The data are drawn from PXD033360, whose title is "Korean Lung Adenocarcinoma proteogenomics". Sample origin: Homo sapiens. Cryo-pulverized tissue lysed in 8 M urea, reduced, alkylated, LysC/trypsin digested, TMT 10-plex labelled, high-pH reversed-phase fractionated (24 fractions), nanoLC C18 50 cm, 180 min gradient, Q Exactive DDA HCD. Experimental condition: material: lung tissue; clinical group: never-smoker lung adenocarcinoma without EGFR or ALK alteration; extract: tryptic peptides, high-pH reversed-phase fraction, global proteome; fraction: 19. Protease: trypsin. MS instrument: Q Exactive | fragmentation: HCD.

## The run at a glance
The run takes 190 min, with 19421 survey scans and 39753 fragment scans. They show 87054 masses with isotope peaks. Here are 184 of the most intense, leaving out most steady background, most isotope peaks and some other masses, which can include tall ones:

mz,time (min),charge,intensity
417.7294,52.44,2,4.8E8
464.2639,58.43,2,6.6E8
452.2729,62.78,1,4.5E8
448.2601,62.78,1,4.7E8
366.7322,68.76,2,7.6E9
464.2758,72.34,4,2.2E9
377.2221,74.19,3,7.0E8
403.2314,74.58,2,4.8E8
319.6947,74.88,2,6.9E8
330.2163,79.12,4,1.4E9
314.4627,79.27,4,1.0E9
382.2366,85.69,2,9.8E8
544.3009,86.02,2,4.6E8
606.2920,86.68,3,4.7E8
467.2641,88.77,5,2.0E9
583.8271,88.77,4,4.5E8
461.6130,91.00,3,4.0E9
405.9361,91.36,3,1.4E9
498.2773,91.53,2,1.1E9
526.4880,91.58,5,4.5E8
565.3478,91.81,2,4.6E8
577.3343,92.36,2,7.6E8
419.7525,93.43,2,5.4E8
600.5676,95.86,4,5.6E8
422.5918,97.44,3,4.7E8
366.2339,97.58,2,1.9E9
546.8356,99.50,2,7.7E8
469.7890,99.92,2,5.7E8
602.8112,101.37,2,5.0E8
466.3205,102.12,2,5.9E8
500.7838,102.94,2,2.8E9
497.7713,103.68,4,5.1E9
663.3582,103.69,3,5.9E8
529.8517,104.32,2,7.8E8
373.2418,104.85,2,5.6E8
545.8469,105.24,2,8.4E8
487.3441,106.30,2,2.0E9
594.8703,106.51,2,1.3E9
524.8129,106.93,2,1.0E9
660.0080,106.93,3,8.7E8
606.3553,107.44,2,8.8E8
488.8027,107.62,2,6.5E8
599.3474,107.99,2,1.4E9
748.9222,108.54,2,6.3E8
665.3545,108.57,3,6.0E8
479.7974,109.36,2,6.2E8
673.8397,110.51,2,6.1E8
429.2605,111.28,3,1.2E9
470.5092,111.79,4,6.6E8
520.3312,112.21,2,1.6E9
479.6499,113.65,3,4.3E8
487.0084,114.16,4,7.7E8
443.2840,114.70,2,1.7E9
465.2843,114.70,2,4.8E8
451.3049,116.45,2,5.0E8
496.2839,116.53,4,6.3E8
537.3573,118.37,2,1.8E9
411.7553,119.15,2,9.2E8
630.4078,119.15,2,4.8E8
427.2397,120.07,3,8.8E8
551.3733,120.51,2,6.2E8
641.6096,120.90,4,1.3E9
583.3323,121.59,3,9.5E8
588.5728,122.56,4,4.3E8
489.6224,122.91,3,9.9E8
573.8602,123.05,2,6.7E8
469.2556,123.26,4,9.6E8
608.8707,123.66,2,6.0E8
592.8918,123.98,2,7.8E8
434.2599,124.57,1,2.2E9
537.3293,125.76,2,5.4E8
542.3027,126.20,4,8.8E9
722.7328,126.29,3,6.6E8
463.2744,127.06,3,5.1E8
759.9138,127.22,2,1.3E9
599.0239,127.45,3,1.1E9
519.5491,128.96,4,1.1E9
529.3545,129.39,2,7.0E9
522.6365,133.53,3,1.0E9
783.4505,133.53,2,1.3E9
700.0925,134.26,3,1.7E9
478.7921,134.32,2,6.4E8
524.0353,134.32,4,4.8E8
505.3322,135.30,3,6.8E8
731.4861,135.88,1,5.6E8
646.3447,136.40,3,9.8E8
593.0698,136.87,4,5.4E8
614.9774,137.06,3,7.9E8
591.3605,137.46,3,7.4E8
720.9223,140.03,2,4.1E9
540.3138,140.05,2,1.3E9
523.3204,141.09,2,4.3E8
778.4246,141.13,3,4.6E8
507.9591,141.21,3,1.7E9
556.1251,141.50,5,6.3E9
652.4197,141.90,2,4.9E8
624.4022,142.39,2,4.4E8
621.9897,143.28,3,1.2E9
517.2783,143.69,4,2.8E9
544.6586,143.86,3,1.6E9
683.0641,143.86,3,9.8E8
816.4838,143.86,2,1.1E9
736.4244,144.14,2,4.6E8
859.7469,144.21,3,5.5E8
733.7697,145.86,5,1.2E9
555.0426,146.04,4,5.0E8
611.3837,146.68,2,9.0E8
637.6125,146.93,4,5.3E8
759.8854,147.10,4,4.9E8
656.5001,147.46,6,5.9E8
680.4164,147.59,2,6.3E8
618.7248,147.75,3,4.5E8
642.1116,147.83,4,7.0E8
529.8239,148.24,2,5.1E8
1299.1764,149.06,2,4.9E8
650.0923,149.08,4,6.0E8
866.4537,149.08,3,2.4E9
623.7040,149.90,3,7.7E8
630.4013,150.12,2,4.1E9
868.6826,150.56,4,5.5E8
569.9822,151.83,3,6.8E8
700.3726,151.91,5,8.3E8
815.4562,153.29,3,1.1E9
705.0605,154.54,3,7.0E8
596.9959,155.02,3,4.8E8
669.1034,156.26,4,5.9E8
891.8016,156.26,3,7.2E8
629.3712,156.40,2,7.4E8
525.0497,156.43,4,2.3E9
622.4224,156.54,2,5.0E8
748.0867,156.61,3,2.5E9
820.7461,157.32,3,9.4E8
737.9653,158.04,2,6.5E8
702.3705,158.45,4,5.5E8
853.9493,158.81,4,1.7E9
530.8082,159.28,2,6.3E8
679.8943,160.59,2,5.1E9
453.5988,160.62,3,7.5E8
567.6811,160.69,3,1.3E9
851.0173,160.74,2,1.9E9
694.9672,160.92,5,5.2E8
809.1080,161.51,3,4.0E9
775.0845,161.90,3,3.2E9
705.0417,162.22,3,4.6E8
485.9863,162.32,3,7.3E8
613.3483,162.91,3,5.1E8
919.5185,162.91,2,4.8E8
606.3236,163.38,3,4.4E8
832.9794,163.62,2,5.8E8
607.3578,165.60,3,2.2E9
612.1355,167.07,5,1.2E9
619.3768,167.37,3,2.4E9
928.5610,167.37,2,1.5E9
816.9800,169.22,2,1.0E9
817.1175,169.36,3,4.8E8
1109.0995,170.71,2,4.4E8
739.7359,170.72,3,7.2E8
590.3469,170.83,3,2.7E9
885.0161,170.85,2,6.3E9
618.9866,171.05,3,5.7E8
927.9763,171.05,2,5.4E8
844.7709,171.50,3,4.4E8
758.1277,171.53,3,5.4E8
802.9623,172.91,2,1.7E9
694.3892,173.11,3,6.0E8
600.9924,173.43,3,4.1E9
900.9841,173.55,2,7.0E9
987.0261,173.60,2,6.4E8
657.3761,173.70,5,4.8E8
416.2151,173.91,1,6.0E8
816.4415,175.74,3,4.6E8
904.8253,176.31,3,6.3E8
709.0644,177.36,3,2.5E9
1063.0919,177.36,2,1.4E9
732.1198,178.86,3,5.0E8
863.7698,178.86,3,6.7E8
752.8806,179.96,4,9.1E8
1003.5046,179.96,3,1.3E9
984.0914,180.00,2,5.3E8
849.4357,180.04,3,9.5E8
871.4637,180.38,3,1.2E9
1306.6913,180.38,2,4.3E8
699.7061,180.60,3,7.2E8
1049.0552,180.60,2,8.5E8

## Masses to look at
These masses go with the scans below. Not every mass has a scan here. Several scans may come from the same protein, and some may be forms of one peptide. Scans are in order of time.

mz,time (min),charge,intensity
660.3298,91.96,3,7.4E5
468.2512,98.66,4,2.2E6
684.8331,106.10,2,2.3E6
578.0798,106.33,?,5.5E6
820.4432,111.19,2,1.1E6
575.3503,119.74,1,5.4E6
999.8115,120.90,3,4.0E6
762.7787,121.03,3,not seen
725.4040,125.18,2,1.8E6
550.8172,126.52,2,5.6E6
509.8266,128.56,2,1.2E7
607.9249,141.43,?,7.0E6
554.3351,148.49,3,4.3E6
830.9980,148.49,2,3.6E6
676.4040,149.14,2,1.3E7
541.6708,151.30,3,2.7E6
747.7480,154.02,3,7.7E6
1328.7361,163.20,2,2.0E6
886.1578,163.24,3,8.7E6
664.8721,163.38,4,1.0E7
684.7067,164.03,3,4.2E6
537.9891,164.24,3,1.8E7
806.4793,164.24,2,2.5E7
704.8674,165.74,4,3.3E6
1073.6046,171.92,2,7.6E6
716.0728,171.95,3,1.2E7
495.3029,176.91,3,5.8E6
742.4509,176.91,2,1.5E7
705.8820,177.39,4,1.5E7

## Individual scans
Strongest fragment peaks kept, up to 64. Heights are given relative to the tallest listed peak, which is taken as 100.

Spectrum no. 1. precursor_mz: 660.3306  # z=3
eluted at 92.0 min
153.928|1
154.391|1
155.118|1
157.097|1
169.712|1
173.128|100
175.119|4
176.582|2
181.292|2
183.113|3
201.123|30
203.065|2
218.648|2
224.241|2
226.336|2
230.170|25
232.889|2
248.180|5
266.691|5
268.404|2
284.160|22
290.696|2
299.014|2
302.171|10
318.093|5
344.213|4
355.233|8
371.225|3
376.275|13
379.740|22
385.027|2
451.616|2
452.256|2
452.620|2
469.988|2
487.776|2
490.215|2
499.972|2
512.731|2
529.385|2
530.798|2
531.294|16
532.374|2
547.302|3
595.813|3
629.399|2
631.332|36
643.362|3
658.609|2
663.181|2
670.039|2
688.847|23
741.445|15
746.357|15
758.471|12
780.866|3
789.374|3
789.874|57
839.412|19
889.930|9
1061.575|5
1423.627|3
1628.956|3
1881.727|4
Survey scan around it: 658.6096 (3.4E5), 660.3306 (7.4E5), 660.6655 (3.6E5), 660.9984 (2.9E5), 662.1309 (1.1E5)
Potential peptides:
* SLTVSDDAESSEPERK[TMT6plex] (0.99)
Source protein: Biorientation of chromosomes in cell division protein 1-like 1 (BOD1L1, Q8NFC6)
Fragment ions:
* 376.275 = y1
* 532.374 = y2
* 266.691 = y2++
* 758.471 = y4
* 379.740 = y4++
* 487.776 = y6++
* 1061.575 = y7
* 531.294 = y7++
* 595.813 = y8++
* 631.332 = y9++
* 688.847 = y10++
* 746.357 = y11++
* 789.874 = y12++
* 839.412 = y13++
* 889.930 = y14++
* 201.123 = b2
* 302.171 = b3
* 741.445 = y4-NH3
* 371.225 = y4-NH3++
* 780.866 = y12-H2O++
* 183.113 = b2-H2O
* 284.160 = b3-H2O
* 173.128 = a2
* 203.065 = internal SD
* 318.093 = internal SDD
* 230.170 = tag ion

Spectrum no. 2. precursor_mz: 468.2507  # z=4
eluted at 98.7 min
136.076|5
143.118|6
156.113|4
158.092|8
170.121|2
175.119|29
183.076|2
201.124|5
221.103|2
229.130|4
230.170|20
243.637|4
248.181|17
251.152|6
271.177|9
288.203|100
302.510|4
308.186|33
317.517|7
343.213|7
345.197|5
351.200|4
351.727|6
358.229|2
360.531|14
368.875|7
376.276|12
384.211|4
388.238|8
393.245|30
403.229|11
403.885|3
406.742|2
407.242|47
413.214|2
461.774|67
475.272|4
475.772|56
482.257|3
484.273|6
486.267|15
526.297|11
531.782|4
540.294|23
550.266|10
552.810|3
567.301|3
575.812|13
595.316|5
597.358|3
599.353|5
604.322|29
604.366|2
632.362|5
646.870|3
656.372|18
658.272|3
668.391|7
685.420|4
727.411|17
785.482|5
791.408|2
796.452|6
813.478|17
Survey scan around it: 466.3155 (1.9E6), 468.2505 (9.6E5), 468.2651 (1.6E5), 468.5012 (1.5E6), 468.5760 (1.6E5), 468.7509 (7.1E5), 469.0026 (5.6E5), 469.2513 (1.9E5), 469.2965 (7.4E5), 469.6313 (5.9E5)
Potential peptides:
* [TMT6plex]-DRLAQHEAGLM[Oxidation]DLR (0.99)
Source protein: Laminin subunit alpha-5 (LAMA5, O15230)
Fragment ions:
* 175.119 = y1
* 288.203 = y2
* 403.229 = y3
* 550.266 = y4
* 791.408 = y7
* 345.197 = b1
* 251.152 = b2++
* 685.420 = b4
* 343.213 = b4++
* 813.478 = b5
* 407.242 = b5++
* 475.772 = b6++
* 317.517 = b6+++
* 540.294 = b7++
* 360.531 = b7+++
* 575.812 = b8++
* 384.211 = b8+++
* 604.322 = b9++
* 158.092 = y1-NH3
* 271.177 = y2-NH3
* 486.267 = y4-CH4SO
* 599.353 = y5-CH4SO
* 656.372 = y6-CH4SO
* 727.411 = y7-CH4SO
* 484.273 = b2-NH3
* 597.358 = b3-NH3
* 668.391 = b4-NH3
* 796.452 = b5-NH3
* 531.782 = b7-NH3++
* 567.301 = b8-NH3++
* 595.316 = b9-H2O++
* 785.482 = a5
* 230.170 = tag ion

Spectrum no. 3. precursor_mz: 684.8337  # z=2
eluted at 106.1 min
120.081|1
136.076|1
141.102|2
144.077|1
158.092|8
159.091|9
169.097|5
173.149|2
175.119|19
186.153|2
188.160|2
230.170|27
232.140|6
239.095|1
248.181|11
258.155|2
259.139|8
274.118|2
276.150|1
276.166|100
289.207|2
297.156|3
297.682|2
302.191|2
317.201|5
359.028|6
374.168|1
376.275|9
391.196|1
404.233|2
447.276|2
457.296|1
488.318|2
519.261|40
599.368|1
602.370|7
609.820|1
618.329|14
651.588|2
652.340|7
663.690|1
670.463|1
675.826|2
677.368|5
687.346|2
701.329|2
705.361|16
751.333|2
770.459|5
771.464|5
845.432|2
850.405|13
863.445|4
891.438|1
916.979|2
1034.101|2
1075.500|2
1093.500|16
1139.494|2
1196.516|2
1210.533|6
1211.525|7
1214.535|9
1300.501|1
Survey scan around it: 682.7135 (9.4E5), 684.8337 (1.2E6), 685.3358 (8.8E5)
Potential peptides:
* [TMT6plex]-SSDVSWSDTR (0.99)
Source protein: Transcription elongation regulator 1 (TCERG1, O14776)
Fragment ions:
* 175.119 = y1
* 276.166 = y2
* 391.196 = y3
* 751.333 = y6
* 850.405 = y7
* 317.201 = b1
* 404.233 = b2
* 519.261 = b3
* 618.329 = b4
* 705.361 = b5
* 891.438 = b6
* 1093.500 = b8
* 158.092 = y1-NH3
* 258.155 = y2-H2O
* 259.139 = y2-NH3
* 374.168 = y3-NH3
* 687.346 = b5-H2O
* 289.207 = a1
* 677.368 = a5
* 863.445 = a6
* 675.826 = precursor-H2O++
* 274.118 = internal SW
* 159.091 = imm W
* 230.170 = tag ion

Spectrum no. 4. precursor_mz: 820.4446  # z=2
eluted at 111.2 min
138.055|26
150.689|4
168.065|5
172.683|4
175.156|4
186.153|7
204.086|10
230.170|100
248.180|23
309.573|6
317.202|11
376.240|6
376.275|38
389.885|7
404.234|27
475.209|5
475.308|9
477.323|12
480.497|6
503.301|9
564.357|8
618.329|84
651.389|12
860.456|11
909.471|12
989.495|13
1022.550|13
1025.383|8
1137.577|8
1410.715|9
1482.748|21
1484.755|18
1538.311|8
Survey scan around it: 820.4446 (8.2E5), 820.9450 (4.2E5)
Potential peptides:
* [TMT6plex]-SSVDLEESSTK[TMT6plex] (0.99)
Source protein: Biorientation of chromosomes in cell division protein 1-like 1 (BOD1L1, Q8NFC6)
Fragment ions:
* 376.275 = y1
* 477.323 = y2
* 564.357 = y3
* 651.389 = y4
* 909.471 = y6
* 1022.550 = y7
* 1137.577 = y8
* 317.202 = b1
* 404.234 = b2
* 503.301 = b3
* 618.329 = b4
* 860.456 = b6
* 989.495 = b7
* 376.240 = a2
* 475.308 = a3
* 230.170 = tag ion

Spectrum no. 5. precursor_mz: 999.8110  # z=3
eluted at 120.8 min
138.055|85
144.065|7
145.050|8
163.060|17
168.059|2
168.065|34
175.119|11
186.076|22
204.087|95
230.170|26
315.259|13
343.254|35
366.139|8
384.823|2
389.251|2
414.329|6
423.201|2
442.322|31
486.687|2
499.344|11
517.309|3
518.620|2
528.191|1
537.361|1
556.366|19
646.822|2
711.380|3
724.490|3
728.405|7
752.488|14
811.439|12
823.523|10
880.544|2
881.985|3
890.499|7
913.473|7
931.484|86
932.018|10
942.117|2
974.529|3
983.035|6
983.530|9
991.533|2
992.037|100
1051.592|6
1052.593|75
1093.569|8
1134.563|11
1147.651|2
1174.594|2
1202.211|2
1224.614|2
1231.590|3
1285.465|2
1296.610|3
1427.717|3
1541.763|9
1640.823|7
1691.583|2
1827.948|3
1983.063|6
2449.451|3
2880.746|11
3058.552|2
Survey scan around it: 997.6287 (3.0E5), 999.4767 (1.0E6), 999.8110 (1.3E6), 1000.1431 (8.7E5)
Potential peptides:
* [TMT6plex]-LVGGPVAGGDPN[Glycan:HexNAc2Hex5]QTIR with an M+1 precursor (0.90)
Source protein: Laminin subunit alpha-5 (LAMA5, O15230)
Fragment ions:
* 175.119 = y1
* 389.251 = y3
* 517.309 = y4
* 728.405 = y6
* 343.254 = b1
* 442.322 = b2
* 499.344 = b3
* 556.366 = b4
* 752.488 = b6
* 823.523 = b7
* 880.544 = b8
* 1052.593 = b10
* 711.380 = y6-NH3
* 315.259 = a1
* 414.329 = a2
* 724.490 = a6
* 138.055 = HexNAc fragment
* 144.065 = HexNAc fragment
* 168.065 = HexNAc-2H2O
* 186.076 = HexNAc-H2O
* 204.087 = HexNAc
* 366.139 = HexHexNAc
* 528.191 = Hex2HexNAc
* 890.499 = Y0++
* 992.037 = Y1++
* 1093.569 = Y2++
* 1174.594 = Y3++
* 1983.063 = Y1
* 230.170 = tag ion

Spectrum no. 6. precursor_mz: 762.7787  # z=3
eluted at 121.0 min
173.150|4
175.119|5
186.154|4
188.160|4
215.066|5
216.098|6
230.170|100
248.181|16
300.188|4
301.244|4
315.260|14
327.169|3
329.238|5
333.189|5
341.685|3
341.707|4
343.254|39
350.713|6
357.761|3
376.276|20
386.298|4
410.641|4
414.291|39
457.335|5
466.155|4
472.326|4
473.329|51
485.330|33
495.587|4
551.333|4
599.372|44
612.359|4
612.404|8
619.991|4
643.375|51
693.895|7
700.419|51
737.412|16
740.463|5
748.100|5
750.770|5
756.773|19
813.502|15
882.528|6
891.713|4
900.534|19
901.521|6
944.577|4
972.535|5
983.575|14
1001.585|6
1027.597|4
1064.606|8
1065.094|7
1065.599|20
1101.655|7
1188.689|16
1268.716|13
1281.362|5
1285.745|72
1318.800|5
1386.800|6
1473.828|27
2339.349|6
Potential peptides:
* [TMT6plex]-LAANTLSTPSGSSLQRPK[TMT6plex] (0.99)
Source protein: Biorientation of chromosomes in cell division protein 1-like 1 (BOD1L1, Q8NFC6)
Fragment ions:
* 376.276 = y1
* 473.329 = y2
* 1101.655 = y8
* 551.333 = y8++
* 1188.689 = y9
* 1285.745 = y10
* 643.375 = y10++
* 1386.800 = y11
* 693.895 = y11++
* 1473.828 = y12
* 737.412 = y12++
* 972.535 = y17++
* 343.254 = b1
* 414.291 = b2
* 485.330 = b3
* 599.372 = b4
* 700.419 = b5
* 813.502 = b6
* 900.534 = b7
* 1001.585 = b8
* 612.404 = y3-NH3
* 740.463 = y4-NH3
* 1027.597 = y7-NH3
* 1268.716 = y10-NH3
* 882.528 = b7-H2O
* 983.575 = b8-H2O
* 315.260 = a1
* 386.298 = a2
* 457.335 = a3
* 756.773 = precursor-H2O+++
* 216.098 = internal NT
* 230.170 = tag ion

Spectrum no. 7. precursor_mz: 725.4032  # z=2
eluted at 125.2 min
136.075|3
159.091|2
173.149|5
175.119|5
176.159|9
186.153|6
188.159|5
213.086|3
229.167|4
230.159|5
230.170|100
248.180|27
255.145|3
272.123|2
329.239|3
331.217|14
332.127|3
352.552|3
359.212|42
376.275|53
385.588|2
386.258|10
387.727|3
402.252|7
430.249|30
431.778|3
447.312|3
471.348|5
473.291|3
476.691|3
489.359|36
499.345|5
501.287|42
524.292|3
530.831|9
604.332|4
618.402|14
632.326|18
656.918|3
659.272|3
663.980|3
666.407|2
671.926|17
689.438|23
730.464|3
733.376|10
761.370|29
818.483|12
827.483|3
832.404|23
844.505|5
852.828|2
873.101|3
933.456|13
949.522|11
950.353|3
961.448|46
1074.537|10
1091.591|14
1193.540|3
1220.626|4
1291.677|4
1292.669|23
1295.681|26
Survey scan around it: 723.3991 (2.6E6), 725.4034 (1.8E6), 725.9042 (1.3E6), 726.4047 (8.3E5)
Potential peptides:
* [TMT6plex]-EAAMEAEIK[TMT6plex] (0.99)
Source protein: Transcription elongation regulator 1 (TCERG1, O14776)
Fragment ions:
* 376.275 = y1
* 489.359 = y2
* 618.402 = y3
* 689.438 = y4
* 818.483 = y5
* 949.522 = y6
* 1091.591 = y8
* 359.212 = b1
* 430.249 = b2
* 501.287 = b3
* 632.326 = b4
* 761.370 = b5
* 832.404 = b6
* 961.448 = b7
* 1074.537 = b8
* 471.348 = y2-H2O
* 331.217 = a1
* 402.252 = a2
* 473.291 = a3
* 604.332 = a4
* 733.376 = a5
* 933.456 = a7
* 332.127 = internal AME
* 230.170 = tag ion

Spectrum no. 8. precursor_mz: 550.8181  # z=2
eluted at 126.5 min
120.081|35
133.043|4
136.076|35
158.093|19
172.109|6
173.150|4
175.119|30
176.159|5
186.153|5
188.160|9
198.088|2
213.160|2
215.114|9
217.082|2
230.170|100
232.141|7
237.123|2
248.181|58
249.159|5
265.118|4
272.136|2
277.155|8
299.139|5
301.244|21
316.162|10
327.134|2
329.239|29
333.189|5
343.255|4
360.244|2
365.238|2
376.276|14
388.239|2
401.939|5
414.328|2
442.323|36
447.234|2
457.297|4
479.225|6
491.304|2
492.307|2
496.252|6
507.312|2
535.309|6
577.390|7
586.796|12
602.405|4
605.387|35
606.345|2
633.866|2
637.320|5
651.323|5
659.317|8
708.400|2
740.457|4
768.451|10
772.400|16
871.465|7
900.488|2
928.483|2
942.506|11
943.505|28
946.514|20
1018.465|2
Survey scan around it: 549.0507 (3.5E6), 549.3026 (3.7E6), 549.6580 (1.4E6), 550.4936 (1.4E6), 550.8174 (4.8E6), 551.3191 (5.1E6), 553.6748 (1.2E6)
Potential peptides:
* [TMT6plex]-VLYYTGR (0.99)
Source protein: Elongation factor G, mitochondrial (GFM1, Q96RP9)
Fragment ions:
* 175.119 = y1
* 232.141 = y2
* 333.189 = y3
* 496.252 = y4
* 659.317 = y5
* 772.400 = y6
* 329.239 = b1
* 442.323 = b2
* 605.387 = b3
* 768.451 = b4
* 158.093 = y1-NH3
* 215.114 = y2-NH3
* 316.162 = y3-NH3
* 479.225 = y4-NH3
* 301.244 = a1
* 414.328 = a2
* 577.390 = a3
* 740.457 = a4
* 237.123 = internal YT-CO
* 249.159 = internal LY-CO
* 265.118 = internal YT
* 277.155 = internal LY
* 299.139 = internal YY-CO
* 327.134 = internal YY
* 136.076 = imm Y
* 230.170 = tag ion

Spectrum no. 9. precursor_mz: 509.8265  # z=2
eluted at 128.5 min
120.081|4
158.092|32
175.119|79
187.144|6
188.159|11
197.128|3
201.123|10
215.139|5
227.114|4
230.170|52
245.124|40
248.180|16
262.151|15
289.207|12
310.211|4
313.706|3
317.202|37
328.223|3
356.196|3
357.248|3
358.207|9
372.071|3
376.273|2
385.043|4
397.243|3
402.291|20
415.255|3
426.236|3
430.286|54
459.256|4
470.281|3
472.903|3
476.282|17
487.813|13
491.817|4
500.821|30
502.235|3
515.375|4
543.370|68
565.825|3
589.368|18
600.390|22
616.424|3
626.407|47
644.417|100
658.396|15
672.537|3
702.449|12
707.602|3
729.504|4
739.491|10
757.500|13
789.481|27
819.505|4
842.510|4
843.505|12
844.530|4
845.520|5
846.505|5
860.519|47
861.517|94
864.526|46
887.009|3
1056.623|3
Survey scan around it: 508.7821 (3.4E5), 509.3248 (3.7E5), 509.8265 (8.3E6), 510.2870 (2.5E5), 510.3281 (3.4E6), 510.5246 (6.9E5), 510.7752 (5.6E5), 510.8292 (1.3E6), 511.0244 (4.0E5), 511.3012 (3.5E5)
Potential peptides:
* [TMT6plex]-SILTISR (0.98)
Source protein: Methionine--tRNA ligase, cytoplasmic (MARS1, P56192)
Fragment ions:
* 175.119 = y1
* 262.151 = y2
* 476.282 = y4
* 589.368 = y5
* 702.449 = y6
* 317.202 = b1
* 430.286 = b2
* 543.370 = b3
* 644.417 = b4
* 757.500 = b5
* 844.530 = b6
* 158.092 = y1-NH3
* 245.124 = y2-NH3
* 358.207 = y3-NH3
* 459.256 = y4-NH3
* 626.407 = b4-H2O
* 739.491 = b5-H2O
* 289.207 = a1
* 402.291 = a2
* 515.375 = a3
* 616.424 = a4
* 729.504 = a5
* 500.821 = precursor-H2O++
* 187.144 = internal LT-CO
* 197.128 = internal LT-H2O
* 201.123 = internal IS
* 215.139 = internal LT
* 310.211 = internal ILT-H2O
* 328.223 = internal ILT
* 415.255 = internal LTIS
* 230.170 = tag ion

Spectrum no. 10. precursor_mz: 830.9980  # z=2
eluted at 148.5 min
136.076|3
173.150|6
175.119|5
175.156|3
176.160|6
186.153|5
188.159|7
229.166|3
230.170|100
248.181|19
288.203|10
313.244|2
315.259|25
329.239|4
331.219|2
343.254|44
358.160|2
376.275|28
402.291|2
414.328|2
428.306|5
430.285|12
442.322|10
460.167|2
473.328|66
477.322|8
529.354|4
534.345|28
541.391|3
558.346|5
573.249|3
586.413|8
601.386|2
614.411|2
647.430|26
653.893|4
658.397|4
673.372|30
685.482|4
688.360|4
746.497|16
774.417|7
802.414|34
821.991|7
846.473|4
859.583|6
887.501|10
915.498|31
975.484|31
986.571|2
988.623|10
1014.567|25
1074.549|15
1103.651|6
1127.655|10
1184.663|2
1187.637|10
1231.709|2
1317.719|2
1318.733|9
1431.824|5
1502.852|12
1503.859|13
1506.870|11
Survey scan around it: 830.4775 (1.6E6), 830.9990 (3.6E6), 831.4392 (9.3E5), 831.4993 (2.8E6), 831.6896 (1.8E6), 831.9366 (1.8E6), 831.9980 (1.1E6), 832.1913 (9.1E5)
Potential peptides:
* [TMT6plex]-LSQDEIVLGTK[TMT6plex] (0.99)
Source protein: Kinesin light chain 2 (KLC2, Q9H0B6)
Fragment ions:
* 376.275 = y1
* 477.322 = y2
* 534.345 = y3
* 647.430 = y4
* 746.497 = y5
* 859.583 = y6
* 988.623 = y7
* 1103.651 = y8
* 1231.709 = y9
* 1318.733 = y10
* 343.254 = b1
* 430.285 = b2
* 558.346 = b3
* 673.372 = b4
* 802.414 = b5
* 915.498 = b6
* 1014.567 = b7
* 1127.655 = b8
* 1184.663 = b9
* 315.259 = a1
* 402.291 = a2
* 774.417 = a5
* 887.501 = a6
* 986.571 = a7
* 821.991 = precursor-H2O++
* 358.160 = internal DEI
* 460.167 = internal SQDE
* 230.170 = tag ion

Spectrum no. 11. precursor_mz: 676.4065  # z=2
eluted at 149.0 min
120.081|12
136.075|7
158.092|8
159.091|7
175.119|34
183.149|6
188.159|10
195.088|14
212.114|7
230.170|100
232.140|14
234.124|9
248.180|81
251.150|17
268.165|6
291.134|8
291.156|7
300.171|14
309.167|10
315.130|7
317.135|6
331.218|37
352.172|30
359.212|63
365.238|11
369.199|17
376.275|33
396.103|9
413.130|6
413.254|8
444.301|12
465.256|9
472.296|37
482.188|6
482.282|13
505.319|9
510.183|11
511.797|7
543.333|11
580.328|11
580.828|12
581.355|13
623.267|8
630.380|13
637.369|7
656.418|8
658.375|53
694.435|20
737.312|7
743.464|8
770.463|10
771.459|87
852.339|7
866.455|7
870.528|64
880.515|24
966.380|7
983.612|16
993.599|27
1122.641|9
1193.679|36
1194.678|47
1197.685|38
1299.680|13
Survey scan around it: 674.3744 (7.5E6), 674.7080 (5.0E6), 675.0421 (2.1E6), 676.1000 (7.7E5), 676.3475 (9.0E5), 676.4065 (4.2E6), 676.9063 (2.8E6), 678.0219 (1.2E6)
Potential peptides:
* [TMT6plex]-ELWLVIHGR (0.99)
Source protein: Cytochrome b5 type B (CYB5B, O43169)
Fragment ions:
* 175.119 = y1
* 232.140 = y2
* 369.199 = y3
* 482.282 = y4
* 581.355 = y5
* 694.435 = y6
* 880.515 = y7
* 993.599 = y8
* 359.212 = b1
* 472.296 = b2
* 658.375 = b3
* 771.459 = b4
* 870.528 = b5
* 983.612 = b6
* 158.092 = y1-NH3
* 352.172 = y3-NH3
* 465.256 = y4-NH3
* 331.218 = a1
* 444.301 = a2
* 630.380 = a3
* 743.464 = a4
* 195.088 = internal HG
* 251.150 = internal IH
* 300.171 = internal LW
* 413.254 = internal LWL
* 159.091 = imm W
* 230.170 = tag ion

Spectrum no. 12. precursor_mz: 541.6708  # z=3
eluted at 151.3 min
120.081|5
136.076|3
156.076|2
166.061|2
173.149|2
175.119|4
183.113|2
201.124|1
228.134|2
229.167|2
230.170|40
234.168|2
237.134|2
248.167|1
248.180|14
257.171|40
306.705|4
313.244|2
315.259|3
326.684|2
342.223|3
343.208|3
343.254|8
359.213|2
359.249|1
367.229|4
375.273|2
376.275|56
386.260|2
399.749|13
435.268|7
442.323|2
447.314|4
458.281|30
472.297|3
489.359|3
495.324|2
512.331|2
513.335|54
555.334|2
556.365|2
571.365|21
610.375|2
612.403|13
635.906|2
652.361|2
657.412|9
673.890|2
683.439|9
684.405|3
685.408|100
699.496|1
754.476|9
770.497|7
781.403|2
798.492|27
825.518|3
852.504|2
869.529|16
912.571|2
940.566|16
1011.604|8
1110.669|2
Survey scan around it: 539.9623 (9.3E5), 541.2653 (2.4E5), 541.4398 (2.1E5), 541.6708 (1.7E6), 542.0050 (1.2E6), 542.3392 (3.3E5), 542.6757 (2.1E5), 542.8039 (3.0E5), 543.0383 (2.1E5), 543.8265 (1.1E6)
Potential peptides:
* [TMT6plex]-LDLNLAAAVHK[TMT6plex] (0.99)
Source protein: Lysine-specific demethylase 5C (KDM5C, P41229)
Fragment ions:
* 376.275 = y1
* 513.335 = y2
* 257.171 = y2++
* 612.403 = y3
* 306.705 = y3++
* 683.439 = y4
* 342.223 = y4++
* 754.476 = y5
* 825.518 = y6
* 343.254 = b1
* 458.281 = b2
* 571.365 = b3
* 685.408 = b4
* 798.492 = b5
* 869.529 = b6
* 940.566 = b7
* 1011.604 = b8
* 1110.669 = b9
* 359.249 = y1-NH3
* 495.324 = y2-H2O
* 852.504 = b6-NH3
* 315.259 = a1
* 657.412 = a4
* 770.497 = a5
* 912.571 = a7
* 228.134 = internal LN
* 237.134 = internal VH
* 230.170 = tag ion

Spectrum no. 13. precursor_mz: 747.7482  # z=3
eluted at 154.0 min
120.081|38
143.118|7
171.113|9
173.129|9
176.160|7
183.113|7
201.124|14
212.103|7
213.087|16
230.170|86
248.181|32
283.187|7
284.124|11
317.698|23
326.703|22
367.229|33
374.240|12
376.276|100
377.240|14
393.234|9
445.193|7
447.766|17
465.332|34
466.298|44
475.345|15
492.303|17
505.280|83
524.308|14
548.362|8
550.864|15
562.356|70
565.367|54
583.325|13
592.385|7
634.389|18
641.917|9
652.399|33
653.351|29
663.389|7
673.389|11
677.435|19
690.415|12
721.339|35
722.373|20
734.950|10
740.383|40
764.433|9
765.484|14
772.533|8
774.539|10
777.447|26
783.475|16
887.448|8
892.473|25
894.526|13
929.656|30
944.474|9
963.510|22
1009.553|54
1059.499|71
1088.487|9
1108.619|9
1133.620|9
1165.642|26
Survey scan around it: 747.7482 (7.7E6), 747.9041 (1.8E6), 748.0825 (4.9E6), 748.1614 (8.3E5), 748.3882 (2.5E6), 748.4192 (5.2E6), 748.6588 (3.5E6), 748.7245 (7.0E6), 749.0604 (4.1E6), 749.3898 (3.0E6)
Potential peptides:
* [TMT6plex]-HVVSLEDVGLADSQWK[TMT6plex] (0.99)
Source protein: Thrombospondin-2 (THBS2, P35442)
Fragment ions:
* 376.276 = y1
* 562.356 = y2
* 690.415 = y3
* 777.447 = y4
* 892.473 = y5
* 963.510 = y6
* 1133.620 = y8
* 367.229 = b1
* 466.298 = b2
* 565.367 = b3
* 283.187 = b3++
* 652.399 = b4
* 326.703 = b4++
* 765.484 = b5
* 894.526 = b6
* 447.766 = b6++
* 1009.553 = b7
* 505.280 = b7++
* 1108.619 = b8
* 1165.642 = b9
* 583.325 = b9++
* 673.389 = y3-NH3
* 634.389 = b4-H2O
* 317.698 = b4-H2O++
* 374.240 = b5-H2O++
* 143.118 = internal GL-CO
* 171.113 = internal GL
* 173.129 = internal SL-CO
* 183.113 = internal SL-H2O
* 201.124 = internal SL
* 445.193 = internal SLED
* 230.170 = tag ion

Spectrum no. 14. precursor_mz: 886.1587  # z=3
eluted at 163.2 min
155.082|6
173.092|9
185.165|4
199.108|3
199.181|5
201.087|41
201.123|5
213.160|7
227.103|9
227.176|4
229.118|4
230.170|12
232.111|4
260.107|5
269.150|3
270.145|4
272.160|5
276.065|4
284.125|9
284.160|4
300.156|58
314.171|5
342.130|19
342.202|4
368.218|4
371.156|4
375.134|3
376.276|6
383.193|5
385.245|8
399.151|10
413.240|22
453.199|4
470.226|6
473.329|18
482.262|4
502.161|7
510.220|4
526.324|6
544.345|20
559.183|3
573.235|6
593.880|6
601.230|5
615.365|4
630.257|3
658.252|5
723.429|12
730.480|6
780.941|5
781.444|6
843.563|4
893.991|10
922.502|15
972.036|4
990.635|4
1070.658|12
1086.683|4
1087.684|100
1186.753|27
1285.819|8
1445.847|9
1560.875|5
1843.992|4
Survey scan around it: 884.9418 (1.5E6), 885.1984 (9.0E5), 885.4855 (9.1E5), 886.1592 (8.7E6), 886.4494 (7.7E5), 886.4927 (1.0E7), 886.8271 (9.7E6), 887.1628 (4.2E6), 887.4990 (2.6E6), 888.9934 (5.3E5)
Potential peptides:
* AEVLISTVGPEDC[Carbamidomethyl]VVPFLTRPK[TMT6plex] (0.99)
Source protein: Methionine--tRNA ligase, cytoplasmic (MARS1, P56192)
Fragment ions:
* 376.276 = y1
* 473.329 = y2
* 730.480 = y4
* 843.563 = y5
* 990.635 = y6
* 1087.684 = y7
* 544.345 = y7++
* 1186.753 = y8
* 593.880 = y8++
* 1285.819 = y9
* 1445.847 = y10
* 723.429 = y10++
* 1560.875 = y11
* 780.941 = y11++
* 893.991 = y13++
* 1843.992 = y14
* 922.502 = y14++
* 972.036 = y15++
* 201.087 = b2
* 300.156 = b3
* 413.240 = b4
* 526.324 = b5
* 1070.658 = y7-NH3
* 173.092 = a2
* 272.160 = a3
* 385.245 = a4
* 155.082 = internal GP
* 185.165 = internal VL-CO
* 199.108 = internal PE-CO
* 199.181 = internal LI-CO
* 201.123 = internal IS
* 213.160 = internal VL
* 227.103 = internal PE
* 227.176 = internal LI
* 229.118 = internal EV
* 232.111 = internal C[Carbamidomethyl]V-CO
* 260.107 = internal C[Carbamidomethyl]V
* 276.065 = internal DC[Carbamidomethyl]
* 284.125 = internal GPE
* 342.130 = internal PED
* 342.202 = internal EVL
* 375.134 = internal DC[Carbamidomethyl]V
* 383.193 = internal VGPE
* 399.151 = internal GPED
* 502.161 = internal PEDC[Carbamidomethyl]
* 601.230 = internal PEDC[Carbamidomethyl]V
* 615.365 = internal PFLTR
* 230.170 = tag ion
* 781.444 = y11++ M+1

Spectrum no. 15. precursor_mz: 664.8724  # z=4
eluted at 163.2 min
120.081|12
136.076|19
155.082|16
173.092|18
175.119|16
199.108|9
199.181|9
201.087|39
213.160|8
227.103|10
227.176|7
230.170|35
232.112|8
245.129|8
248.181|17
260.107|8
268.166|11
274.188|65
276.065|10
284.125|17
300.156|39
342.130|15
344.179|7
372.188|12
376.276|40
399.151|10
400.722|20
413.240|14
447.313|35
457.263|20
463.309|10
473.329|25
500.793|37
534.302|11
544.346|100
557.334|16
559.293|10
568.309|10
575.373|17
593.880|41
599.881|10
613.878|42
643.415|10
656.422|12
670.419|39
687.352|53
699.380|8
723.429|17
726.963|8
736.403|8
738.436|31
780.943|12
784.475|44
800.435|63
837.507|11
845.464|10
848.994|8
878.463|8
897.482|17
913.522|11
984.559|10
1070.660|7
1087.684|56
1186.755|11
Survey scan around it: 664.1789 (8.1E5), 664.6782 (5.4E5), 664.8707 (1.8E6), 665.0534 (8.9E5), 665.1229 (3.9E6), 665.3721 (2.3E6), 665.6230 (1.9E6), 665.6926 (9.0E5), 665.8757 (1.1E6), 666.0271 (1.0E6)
Same neutral mass as scan 14, at another charge and at about the same time. Shared peaks include that scan's y1, y2, y7, y7++, y8, y8++, y10++ and y11++.
Potential peptides:
* AEVLISTVGPEDC[Carbamidomethyl]VVPFLTRPK[TMT6plex] (0.99)
Source protein: Methionine--tRNA ligase, cytoplasmic (MARS1, P56192)
Fragment ions:
* 376.276 = y1
* 473.329 = y2
* 1087.684 = y7
* 544.346 = y7++
* 1186.755 = y8
* 593.880 = y8++
* 643.415 = y9++
* 723.429 = y10++
* 780.943 = y11++
* 845.464 = y12++
* 201.087 = b2
* 300.156 = b3
* 413.240 = b4
* 1070.660 = y7-NH3
* 173.092 = a2
* 284.125 = internal GPE
* 342.130 = internal PED
* 399.151 = internal GPED
* 120.081 = imm F
* 230.170 = tag ion

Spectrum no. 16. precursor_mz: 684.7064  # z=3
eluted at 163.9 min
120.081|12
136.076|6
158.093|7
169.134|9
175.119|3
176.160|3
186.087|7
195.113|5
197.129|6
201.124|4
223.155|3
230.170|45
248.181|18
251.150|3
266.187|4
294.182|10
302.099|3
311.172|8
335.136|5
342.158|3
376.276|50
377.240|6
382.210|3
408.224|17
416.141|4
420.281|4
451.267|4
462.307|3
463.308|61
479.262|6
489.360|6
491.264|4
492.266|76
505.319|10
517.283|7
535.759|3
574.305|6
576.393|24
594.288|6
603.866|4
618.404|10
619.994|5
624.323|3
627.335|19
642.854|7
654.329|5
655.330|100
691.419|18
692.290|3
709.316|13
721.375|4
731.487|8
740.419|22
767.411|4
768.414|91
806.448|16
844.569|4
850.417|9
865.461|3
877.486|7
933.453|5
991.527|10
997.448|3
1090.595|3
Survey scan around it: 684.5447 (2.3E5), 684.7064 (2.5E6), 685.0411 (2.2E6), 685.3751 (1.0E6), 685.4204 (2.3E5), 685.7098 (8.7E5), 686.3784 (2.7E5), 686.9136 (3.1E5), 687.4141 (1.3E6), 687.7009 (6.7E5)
Potential peptides:
* [TMT6plex]-FDYIPPVNADDLSK[TMT6plex] (0.99)
Source protein: Thrombospondin-2 (THBS2, P35442)
Fragment ions:
* 376.276 = y1
* 463.308 = y2
* 576.393 = y3
* 691.419 = y4
* 806.448 = y5
* 877.486 = y6
* 991.527 = y7
* 1090.595 = y8
* 642.854 = y10++
* 377.240 = b1
* 492.266 = b2
* 655.330 = b3
* 768.414 = b4
* 865.461 = b5
* 223.155 = y2-H2O++
* 627.335 = a3
* 740.419 = a4
* 158.093 = internal NA-CO
* 169.134 = internal PV-CO
* 186.087 = internal NA
* 195.113 = internal PP
* 197.129 = internal PV
* 201.124 = internal LS
* 294.182 = internal PPV
* 302.099 = internal ADD
* 311.172 = internal PVN
* 382.210 = internal PVNA
* 408.224 = internal PPVN
* 416.141 = internal NADD
* 479.262 = internal PPVNA
* 594.288 = internal PPVNAD
* 120.081 = imm F
* 136.076 = imm Y
* 230.170 = tag ion

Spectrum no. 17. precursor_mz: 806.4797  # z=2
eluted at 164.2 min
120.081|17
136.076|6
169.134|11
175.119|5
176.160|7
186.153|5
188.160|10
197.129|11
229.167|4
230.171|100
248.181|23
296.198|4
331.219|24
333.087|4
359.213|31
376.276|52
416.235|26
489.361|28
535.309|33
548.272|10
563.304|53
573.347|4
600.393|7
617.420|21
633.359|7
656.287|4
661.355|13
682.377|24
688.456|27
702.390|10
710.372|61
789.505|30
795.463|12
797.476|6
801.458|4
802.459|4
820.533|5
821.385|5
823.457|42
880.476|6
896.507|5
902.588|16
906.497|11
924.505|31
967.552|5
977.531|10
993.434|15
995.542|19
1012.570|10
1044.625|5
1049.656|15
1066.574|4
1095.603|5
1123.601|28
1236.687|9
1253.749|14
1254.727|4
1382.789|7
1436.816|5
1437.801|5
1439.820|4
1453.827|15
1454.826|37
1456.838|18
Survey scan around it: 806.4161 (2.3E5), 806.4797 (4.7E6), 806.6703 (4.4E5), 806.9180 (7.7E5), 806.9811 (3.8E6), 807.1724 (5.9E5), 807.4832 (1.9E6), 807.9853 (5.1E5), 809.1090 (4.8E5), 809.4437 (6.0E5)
Potential peptides:
* [TMT6plex]-EGFFLTAQLK[TMT6plex] (0.99)
Source protein: Thrombospondin-2 (THBS2, P35442)
Fragment ions:
* 376.276 = y1
* 489.361 = y2
* 617.420 = y3
* 688.456 = y4
* 789.505 = y5
* 902.588 = y6
* 1049.656 = y7
* 1253.749 = y9
* 359.213 = b1
* 416.235 = b2
* 563.304 = b3
* 710.372 = b4
* 823.457 = b5
* 924.505 = b6
* 995.542 = b7
* 1123.601 = b8
* 1236.687 = b9
* 600.393 = y3-NH3
* 906.497 = b6-H2O
* 977.531 = b7-H2O
* 331.219 = a1
* 535.309 = a3
* 682.377 = a4
* 795.463 = a5
* 896.507 = a6
* 967.552 = a7
* 1095.603 = a8
* 797.476 = precursor-H2O++
* 120.081 = imm F
* 230.171 = tag ion

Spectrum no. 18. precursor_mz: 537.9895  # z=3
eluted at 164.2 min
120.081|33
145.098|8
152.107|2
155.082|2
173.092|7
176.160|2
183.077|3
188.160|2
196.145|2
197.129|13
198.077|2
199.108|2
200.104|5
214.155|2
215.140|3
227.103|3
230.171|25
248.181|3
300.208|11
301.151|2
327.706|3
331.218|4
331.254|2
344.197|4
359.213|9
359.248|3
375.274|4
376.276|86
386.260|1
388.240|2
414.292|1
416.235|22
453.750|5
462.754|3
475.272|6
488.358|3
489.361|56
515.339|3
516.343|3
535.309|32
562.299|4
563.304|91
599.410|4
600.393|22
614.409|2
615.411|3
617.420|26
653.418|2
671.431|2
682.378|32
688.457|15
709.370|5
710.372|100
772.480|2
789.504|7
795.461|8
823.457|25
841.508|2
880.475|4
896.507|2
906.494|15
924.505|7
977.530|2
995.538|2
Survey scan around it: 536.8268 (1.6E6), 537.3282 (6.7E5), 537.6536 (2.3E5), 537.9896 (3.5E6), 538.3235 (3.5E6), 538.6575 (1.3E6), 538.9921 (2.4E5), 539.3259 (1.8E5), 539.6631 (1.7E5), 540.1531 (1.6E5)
Same neutral mass as scan 17, in a different charge state and at about the same time. Recurring here: scan 17's b5, b6, b7, y1, y2, y3, y4 and y5.
Potential peptides:
* [TMT6plex]-EGFFLTAQLK[TMT6plex] (0.99)
Source protein: Thrombospondin-2 (THBS2, P35442)
Fragment ions:
* 376.276 = y1
* 489.361 = y2
* 617.420 = y3
* 688.457 = y4
* 789.504 = y5
* 359.213 = b1
* 416.235 = b2
* 563.304 = b3
* 710.372 = b4
* 823.457 = b5
* 924.505 = b6
* 995.538 = b7
* 359.248 = y1-NH3
* 599.410 = y3-H2O
* 600.393 = y3-NH3
* 671.431 = y4-NH3
* 772.480 = y5-NH3
* 906.494 = b6-H2O
* 977.530 = b7-H2O
* 331.218 = a1
* 388.240 = a2
* 535.309 = a3
* 682.378 = a4
* 795.461 = a5
* 896.507 = a6
* 145.098 = internal TA-CO
* 155.082 = internal TA-H2O
* 173.092 = internal TA
* 197.129 = internal LT-H2O
* 200.104 = internal AQ
* 215.140 = internal LT
* 301.151 = internal TAQ
* 120.081 = imm F
* 230.171 = tag ion

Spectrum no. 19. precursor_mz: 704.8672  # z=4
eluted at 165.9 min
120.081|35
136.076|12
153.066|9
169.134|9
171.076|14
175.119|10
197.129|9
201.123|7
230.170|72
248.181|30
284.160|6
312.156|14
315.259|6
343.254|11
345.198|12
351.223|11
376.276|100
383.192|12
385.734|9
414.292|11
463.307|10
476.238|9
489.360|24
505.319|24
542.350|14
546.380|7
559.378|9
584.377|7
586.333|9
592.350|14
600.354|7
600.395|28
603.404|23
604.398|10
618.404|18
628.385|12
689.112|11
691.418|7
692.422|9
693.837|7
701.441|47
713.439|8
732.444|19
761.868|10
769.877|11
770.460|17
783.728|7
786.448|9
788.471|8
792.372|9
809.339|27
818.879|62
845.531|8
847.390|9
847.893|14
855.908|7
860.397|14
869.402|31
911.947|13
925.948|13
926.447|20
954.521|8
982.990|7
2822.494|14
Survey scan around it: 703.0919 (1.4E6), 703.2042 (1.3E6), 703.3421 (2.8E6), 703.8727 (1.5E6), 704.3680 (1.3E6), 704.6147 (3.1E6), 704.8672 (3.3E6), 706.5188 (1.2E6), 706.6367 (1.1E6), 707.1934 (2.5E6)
Potential peptides:
* [TMT6plex]-DMMSDLTRNDLDTLLSM[Oxidation]EIK[TMT6plex] with an M+1 precursor (0.90)
Source protein: Engulfment and cell motility protein 1 (ELMO1, Q92556)
Fragment ions:
* 376.276 = y1
* 489.360 = y2
* 618.404 = y3
* 345.198 = b1
* 476.238 = b2
* 809.339 = b5
* 818.879 = b12++
* 869.402 = b13++
* 925.948 = b14++
* 600.395 = y3-H2O
* 701.441 = y4-CH4SO
* 788.471 = y5-CH4SO
* 860.397 = b13-H2O++
* 230.170 = tag ion
* 926.447 = b14++ M+1

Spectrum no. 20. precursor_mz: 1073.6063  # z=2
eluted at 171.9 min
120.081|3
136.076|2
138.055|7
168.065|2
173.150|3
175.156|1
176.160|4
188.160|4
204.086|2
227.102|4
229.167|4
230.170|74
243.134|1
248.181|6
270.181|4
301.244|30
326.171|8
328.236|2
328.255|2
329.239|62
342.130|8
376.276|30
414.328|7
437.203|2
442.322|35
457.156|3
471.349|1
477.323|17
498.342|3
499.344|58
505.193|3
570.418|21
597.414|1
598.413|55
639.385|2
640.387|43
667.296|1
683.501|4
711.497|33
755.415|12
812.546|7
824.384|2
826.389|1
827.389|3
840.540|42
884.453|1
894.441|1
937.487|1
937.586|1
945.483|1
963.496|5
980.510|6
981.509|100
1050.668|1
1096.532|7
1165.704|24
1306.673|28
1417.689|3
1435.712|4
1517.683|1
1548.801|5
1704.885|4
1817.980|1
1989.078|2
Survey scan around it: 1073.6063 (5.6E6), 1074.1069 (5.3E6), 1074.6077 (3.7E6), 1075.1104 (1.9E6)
Potential peptides:
* [TMT6plex]-VIGVLEPLDPEDYTK[TMT6plex] (0.99)
Source protein: Elongation factor G, mitochondrial (GFM1, Q96RP9)
Fragment ions:
* 376.276 = y1
* 477.323 = y2
* 640.387 = y3
* 755.415 = y4
* 884.453 = y5
* 981.509 = y6
* 1096.532 = y7
* 1306.673 = y9
* 1435.712 = y10
* 1548.801 = y11
* 1704.885 = y13
* 1817.980 = y14
* 329.239 = b1
* 442.322 = b2
* 499.344 = b3
* 598.413 = b4
* 711.497 = b5
* 840.540 = b6
* 937.586 = b7
* 1050.668 = b8
* 1165.704 = b9
* 963.496 = y6-H2O
* 301.244 = a1
* 414.328 = a2
* 471.349 = a3
* 570.418 = a4
* 683.501 = a5
* 812.546 = a6
* 227.102 = internal EP
* 243.134 = internal LE
* 270.181 = internal IGV
* 326.171 = internal PLD
* 342.130 = internal DPE
* 457.156 = internal DPED
* 505.193 = internal PEDY
* 667.296 = internal PLDPED
* 136.076 = imm Y
* 230.170 = tag ion

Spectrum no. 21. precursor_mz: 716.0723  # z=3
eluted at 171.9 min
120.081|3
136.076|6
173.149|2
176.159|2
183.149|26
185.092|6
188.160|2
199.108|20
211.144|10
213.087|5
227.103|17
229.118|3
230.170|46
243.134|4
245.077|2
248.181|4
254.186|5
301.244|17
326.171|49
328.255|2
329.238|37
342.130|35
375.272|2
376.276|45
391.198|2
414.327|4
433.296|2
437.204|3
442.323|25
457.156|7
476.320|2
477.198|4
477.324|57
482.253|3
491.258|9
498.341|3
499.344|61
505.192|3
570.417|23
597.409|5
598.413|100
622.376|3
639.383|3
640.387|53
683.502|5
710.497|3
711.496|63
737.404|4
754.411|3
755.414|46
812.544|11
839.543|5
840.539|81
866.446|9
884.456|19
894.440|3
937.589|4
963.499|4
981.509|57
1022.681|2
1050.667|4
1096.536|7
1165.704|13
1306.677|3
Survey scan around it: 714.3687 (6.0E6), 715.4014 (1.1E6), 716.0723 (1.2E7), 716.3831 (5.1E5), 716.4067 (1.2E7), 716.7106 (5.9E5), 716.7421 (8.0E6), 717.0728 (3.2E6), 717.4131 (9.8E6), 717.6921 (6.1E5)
The same neutral mass as scan 20, at another charge and at about the same time. Shared peaks include that scan's y1, y2, y3, y4, y5, y6, y7 and y9.
Potential peptides:
* [TMT6plex]-VIGVLEPLDPEDYTK[TMT6plex] (0.99)
Source protein: Elongation factor G, mitochondrial (GFM1, Q96RP9)
Fragment ions:
* 376.276 = y1
* 477.324 = y2
* 640.387 = y3
* 755.414 = y4
* 884.456 = y5
* 981.509 = y6
* 491.258 = y6++
* 1096.536 = y7
* 1306.677 = y9
* 329.238 = b1
* 442.323 = b2
* 499.344 = b3
* 598.413 = b4
* 711.496 = b5
* 840.539 = b6
* 937.589 = b7
* 1050.667 = b8
* 1165.704 = b9
* 622.376 = y3-H2O
* 737.404 = y4-H2O
* 866.446 = y5-H2O
* 963.499 = y6-H2O
* 482.253 = y6-H2O++
* 301.244 = a1
* 414.327 = a2
* 570.417 = a4
* 683.502 = a5
* 812.544 = a6
* 1022.681 = a8
* 183.149 = internal PL-CO
* 185.092 = internal DP-CO
* 199.108 = internal EP-CO
* 211.144 = internal PL
* 213.087 = internal DP
* 227.103 = internal EP
* 229.118 = internal LD
* 243.134 = internal LE
* 245.077 = internal ED
* 326.171 = internal PLD
* 342.130 = internal DPE
* 457.156 = internal DPED
* 505.192 = internal PEDY
* 136.076 = imm Y
* 230.170 = tag ion

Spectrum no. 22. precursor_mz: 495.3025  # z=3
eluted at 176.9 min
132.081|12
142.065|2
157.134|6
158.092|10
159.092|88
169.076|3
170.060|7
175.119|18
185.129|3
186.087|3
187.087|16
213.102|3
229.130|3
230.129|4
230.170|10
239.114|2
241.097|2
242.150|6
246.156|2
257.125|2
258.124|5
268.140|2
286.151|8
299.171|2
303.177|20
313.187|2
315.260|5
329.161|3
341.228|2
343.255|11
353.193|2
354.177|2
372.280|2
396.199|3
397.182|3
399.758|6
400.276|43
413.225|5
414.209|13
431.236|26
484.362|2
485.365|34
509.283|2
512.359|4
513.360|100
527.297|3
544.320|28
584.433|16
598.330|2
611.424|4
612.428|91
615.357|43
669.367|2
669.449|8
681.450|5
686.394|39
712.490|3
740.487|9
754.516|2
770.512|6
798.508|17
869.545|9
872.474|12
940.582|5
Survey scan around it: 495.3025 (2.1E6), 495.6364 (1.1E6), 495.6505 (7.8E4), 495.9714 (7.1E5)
Potential peptides:
* [TMT6plex]-LGLVWAALQGAR (0.99)
Source protein: Laminin subunit alpha-5 (LAMA5, O15230)
Fragment ions:
* 175.119 = y1
* 246.156 = y2
* 303.177 = y3
* 431.236 = y4
* 544.320 = y5
* 615.357 = y6
* 686.394 = y7
* 872.474 = y8
* 343.255 = b1
* 400.276 = b2
* 513.360 = b3
* 612.428 = b4
* 798.508 = b5
* 869.545 = b6
* 940.582 = b7
* 158.092 = y1-NH3
* 229.130 = y2-NH3
* 286.151 = y3-NH3
* 413.225 = y4-H2O
* 414.209 = y4-NH3
* 527.297 = y5-NH3
* 598.330 = y6-NH3
* 669.367 = y7-NH3
* 315.260 = a1
* 372.280 = a2
* 485.365 = a3
* 584.433 = a4
* 770.512 = a5
* 157.134 = internal AL-CO
* 185.129 = internal AL
* 186.087 = internal QG
* 230.129 = internal WA-CO
* 242.150 = internal LQ
* 257.125 = internal QGA
* 258.124 = internal WA
* 299.171 = internal LQG
* 313.187 = internal ALQ
* 329.161 = internal WAA
* 159.092 = imm W
* 230.170 = tag ion

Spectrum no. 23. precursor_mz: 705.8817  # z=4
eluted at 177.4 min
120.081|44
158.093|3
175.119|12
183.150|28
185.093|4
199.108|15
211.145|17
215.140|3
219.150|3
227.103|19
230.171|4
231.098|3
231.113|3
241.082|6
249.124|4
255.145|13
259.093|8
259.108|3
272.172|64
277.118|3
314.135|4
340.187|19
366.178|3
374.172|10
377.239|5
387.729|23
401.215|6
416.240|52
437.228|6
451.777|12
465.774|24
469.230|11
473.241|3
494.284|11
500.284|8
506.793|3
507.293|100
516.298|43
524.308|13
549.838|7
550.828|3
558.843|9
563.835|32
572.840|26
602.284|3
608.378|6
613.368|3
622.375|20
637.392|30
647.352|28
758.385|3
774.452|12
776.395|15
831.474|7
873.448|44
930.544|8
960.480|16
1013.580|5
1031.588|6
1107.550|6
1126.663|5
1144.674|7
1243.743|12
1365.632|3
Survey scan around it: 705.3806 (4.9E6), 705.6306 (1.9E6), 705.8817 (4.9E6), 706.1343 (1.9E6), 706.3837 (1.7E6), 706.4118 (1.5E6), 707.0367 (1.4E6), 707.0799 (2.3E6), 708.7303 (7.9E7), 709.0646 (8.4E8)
Potential peptides:
* [TMT6plex]-FFLHGVTLVPIEEFSPEFVEPR with an M+2 precursor (0.99)
Source protein: Laminin subunit alpha-5 (LAMA5, O15230)
Fragment ions:
* 175.119 = y1
* 272.172 = y2
* 401.215 = y3
* 500.284 = y4
* 647.352 = y5
* 776.395 = y6
* 873.448 = y7
* 437.228 = y7++
* 960.480 = y8
* 1107.550 = y9
* 1365.632 = y11
* 377.239 = b1
* 524.308 = b2
* 637.392 = b3
* 774.452 = b4
* 387.729 = b4++
* 831.474 = b5
* 416.240 = b5++
* 930.544 = b6
* 465.774 = b6++
* 1031.588 = b7
* 516.298 = b7++
* 1144.674 = b8
* 572.840 = b8++
* 1243.743 = b9
* 622.375 = b9++
* 158.093 = y1-NH3
* 255.145 = y2-NH3
* 758.385 = y6-H2O
* 1013.580 = b7-H2O
* 507.293 = b7-H2O++
* 1126.663 = b8-H2O
* 563.835 = b8-H2O++
* 613.368 = b9-H2O++
* 183.150 = internal PI-CO
* 185.093 = internal SP
* 199.108 = internal PE-CO
* 211.145 = internal PI
* 215.140 = internal TL
* 227.103 = internal PE
* 231.098 = internal EE-CO
* 241.082 = internal EE-H2O
* 249.124 = internal EF-CO
* 259.093 = internal EE
* 259.108 = internal EF-H2O
* 277.118 = internal EF
* 314.135 = internal SPE
* 340.187 = internal PIE
* 374.172 = internal PEF
* 469.230 = internal PIEE
* 473.241 = internal PEFV
* 602.284 = internal PEFVE
* 120.081 = imm F
* 230.171 = tag ion

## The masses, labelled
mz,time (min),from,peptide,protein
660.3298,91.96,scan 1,SLTVSDDAESSEPERK[TMT6plex],BOD1L1
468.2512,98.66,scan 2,[TMT6plex]-DRLAQHEAGLM[Oxidation]DLR,LAMA5
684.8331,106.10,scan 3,[TMT6plex]-SSDVSWSDTR,TCERG1
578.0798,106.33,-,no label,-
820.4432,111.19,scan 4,[TMT6plex]-SSVDLEESSTK[TMT6plex],BOD1L1
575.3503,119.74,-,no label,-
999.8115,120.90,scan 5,[TMT6plex]-LVGGPVAGGDPN[Glycan:HexNAc2Hex5]QTIR with an M+1 precursor,LAMA5
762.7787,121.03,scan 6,[TMT6plex]-LAANTLSTPSGSSLQRPK[TMT6plex],BOD1L1
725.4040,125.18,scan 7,[TMT6plex]-EAAMEAEIK[TMT6plex],TCERG1
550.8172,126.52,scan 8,[TMT6plex]-VLYYTGR,GFM1
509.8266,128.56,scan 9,[TMT6plex]-SILTISR,MARS1
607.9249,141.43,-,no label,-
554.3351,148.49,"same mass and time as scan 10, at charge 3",[TMT6plex]-LSQDEIVLGTK[TMT6plex],KLC2
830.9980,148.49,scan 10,[TMT6plex]-LSQDEIVLGTK[TMT6plex],KLC2
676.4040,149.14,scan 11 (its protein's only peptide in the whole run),[TMT6plex]-ELWLVIHGR,CYB5B (rests on one peptide)
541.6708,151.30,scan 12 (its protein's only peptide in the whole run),[TMT6plex]-LDLNLAAAVHK[TMT6plex],KDM5C (rests on one peptide)
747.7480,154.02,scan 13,[TMT6plex]-HVVSLEDVGLADSQWK[TMT6plex],THBS2
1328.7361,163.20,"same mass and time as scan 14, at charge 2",AEVLISTVGPEDC[Carbamidomethyl]VVPFLTRPK[TMT6plex],MARS1
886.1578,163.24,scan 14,AEVLISTVGPEDC[Carbamidomethyl]VVPFLTRPK[TMT6plex],MARS1
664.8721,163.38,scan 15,AEVLISTVGPEDC[Carbamidomethyl]VVPFLTRPK[TMT6plex],MARS1
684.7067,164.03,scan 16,[TMT6plex]-FDYIPPVNADDLSK[TMT6plex],THBS2
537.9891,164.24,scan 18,[TMT6plex]-EGFFLTAQLK[TMT6plex],THBS2
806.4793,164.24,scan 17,[TMT6plex]-EGFFLTAQLK[TMT6plex],THBS2
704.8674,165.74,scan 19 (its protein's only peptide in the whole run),[TMT6plex]-DMMSDLTRNDLDTLLSM[Oxidation]EIK[TMT6plex] with an M+1 precursor,ELMO1 (rests on one peptide)
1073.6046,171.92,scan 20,[TMT6plex]-VIGVLEPLDPEDYTK[TMT6plex],GFM1
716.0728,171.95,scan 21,[TMT6plex]-VIGVLEPLDPEDYTK[TMT6plex],GFM1
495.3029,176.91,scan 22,[TMT6plex]-LGLVWAALQGAR,LAMA5
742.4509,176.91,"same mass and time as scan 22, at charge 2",[TMT6plex]-LGLVWAALQGAR,LAMA5
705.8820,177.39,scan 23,[TMT6plex]-FFLHGVTLVPIEEFSPEFVEPR with an M+2 precursor,LAMA5

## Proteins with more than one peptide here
- Scans 1, 4 and 6: 3 peptides of Biorientation of chromosomes in cell division protein 1-like 1 (BOD1L1, Q8NFC6). These scans cover residues 537-547, 1089-1106 and 2954-2969 of its 3051 residues.
- Scans 2, 5, 22 and 23: 4 peptides of Laminin subunit alpha-5 (LAMA5, O15230). These scans cover residues 84-99, 1182-1203, 2372-2385 and 2583-2594 of its 3695 residues.
- Scans 3 and 7: 2 peptides of Transcription elongation regulator 1 (TCERG1, O14776). These scans cover residues 641-649 and 913-922 of its 1098 residues.
- Scans 8, 20 and 21: 2 peptides of Elongation factor G, mitochondrial (GFM1, Q96RP9). These scans cover residues 66-72 and 552-566 of its 751 residues.
- Scans 9, 14 and 15: 2 peptides of Methionine--tRNA ligase, cytoplasmic (MARS1, P56192). These scans cover residues 26-47 and 707-713 of its 900 residues.
- Scans 13, 16, 17 and 18: 3 peptides of Thrombospondin-2 (THBS2, P35442). These scans cover residues 60-73, 82-91 and 135-150 of its 1172 residues.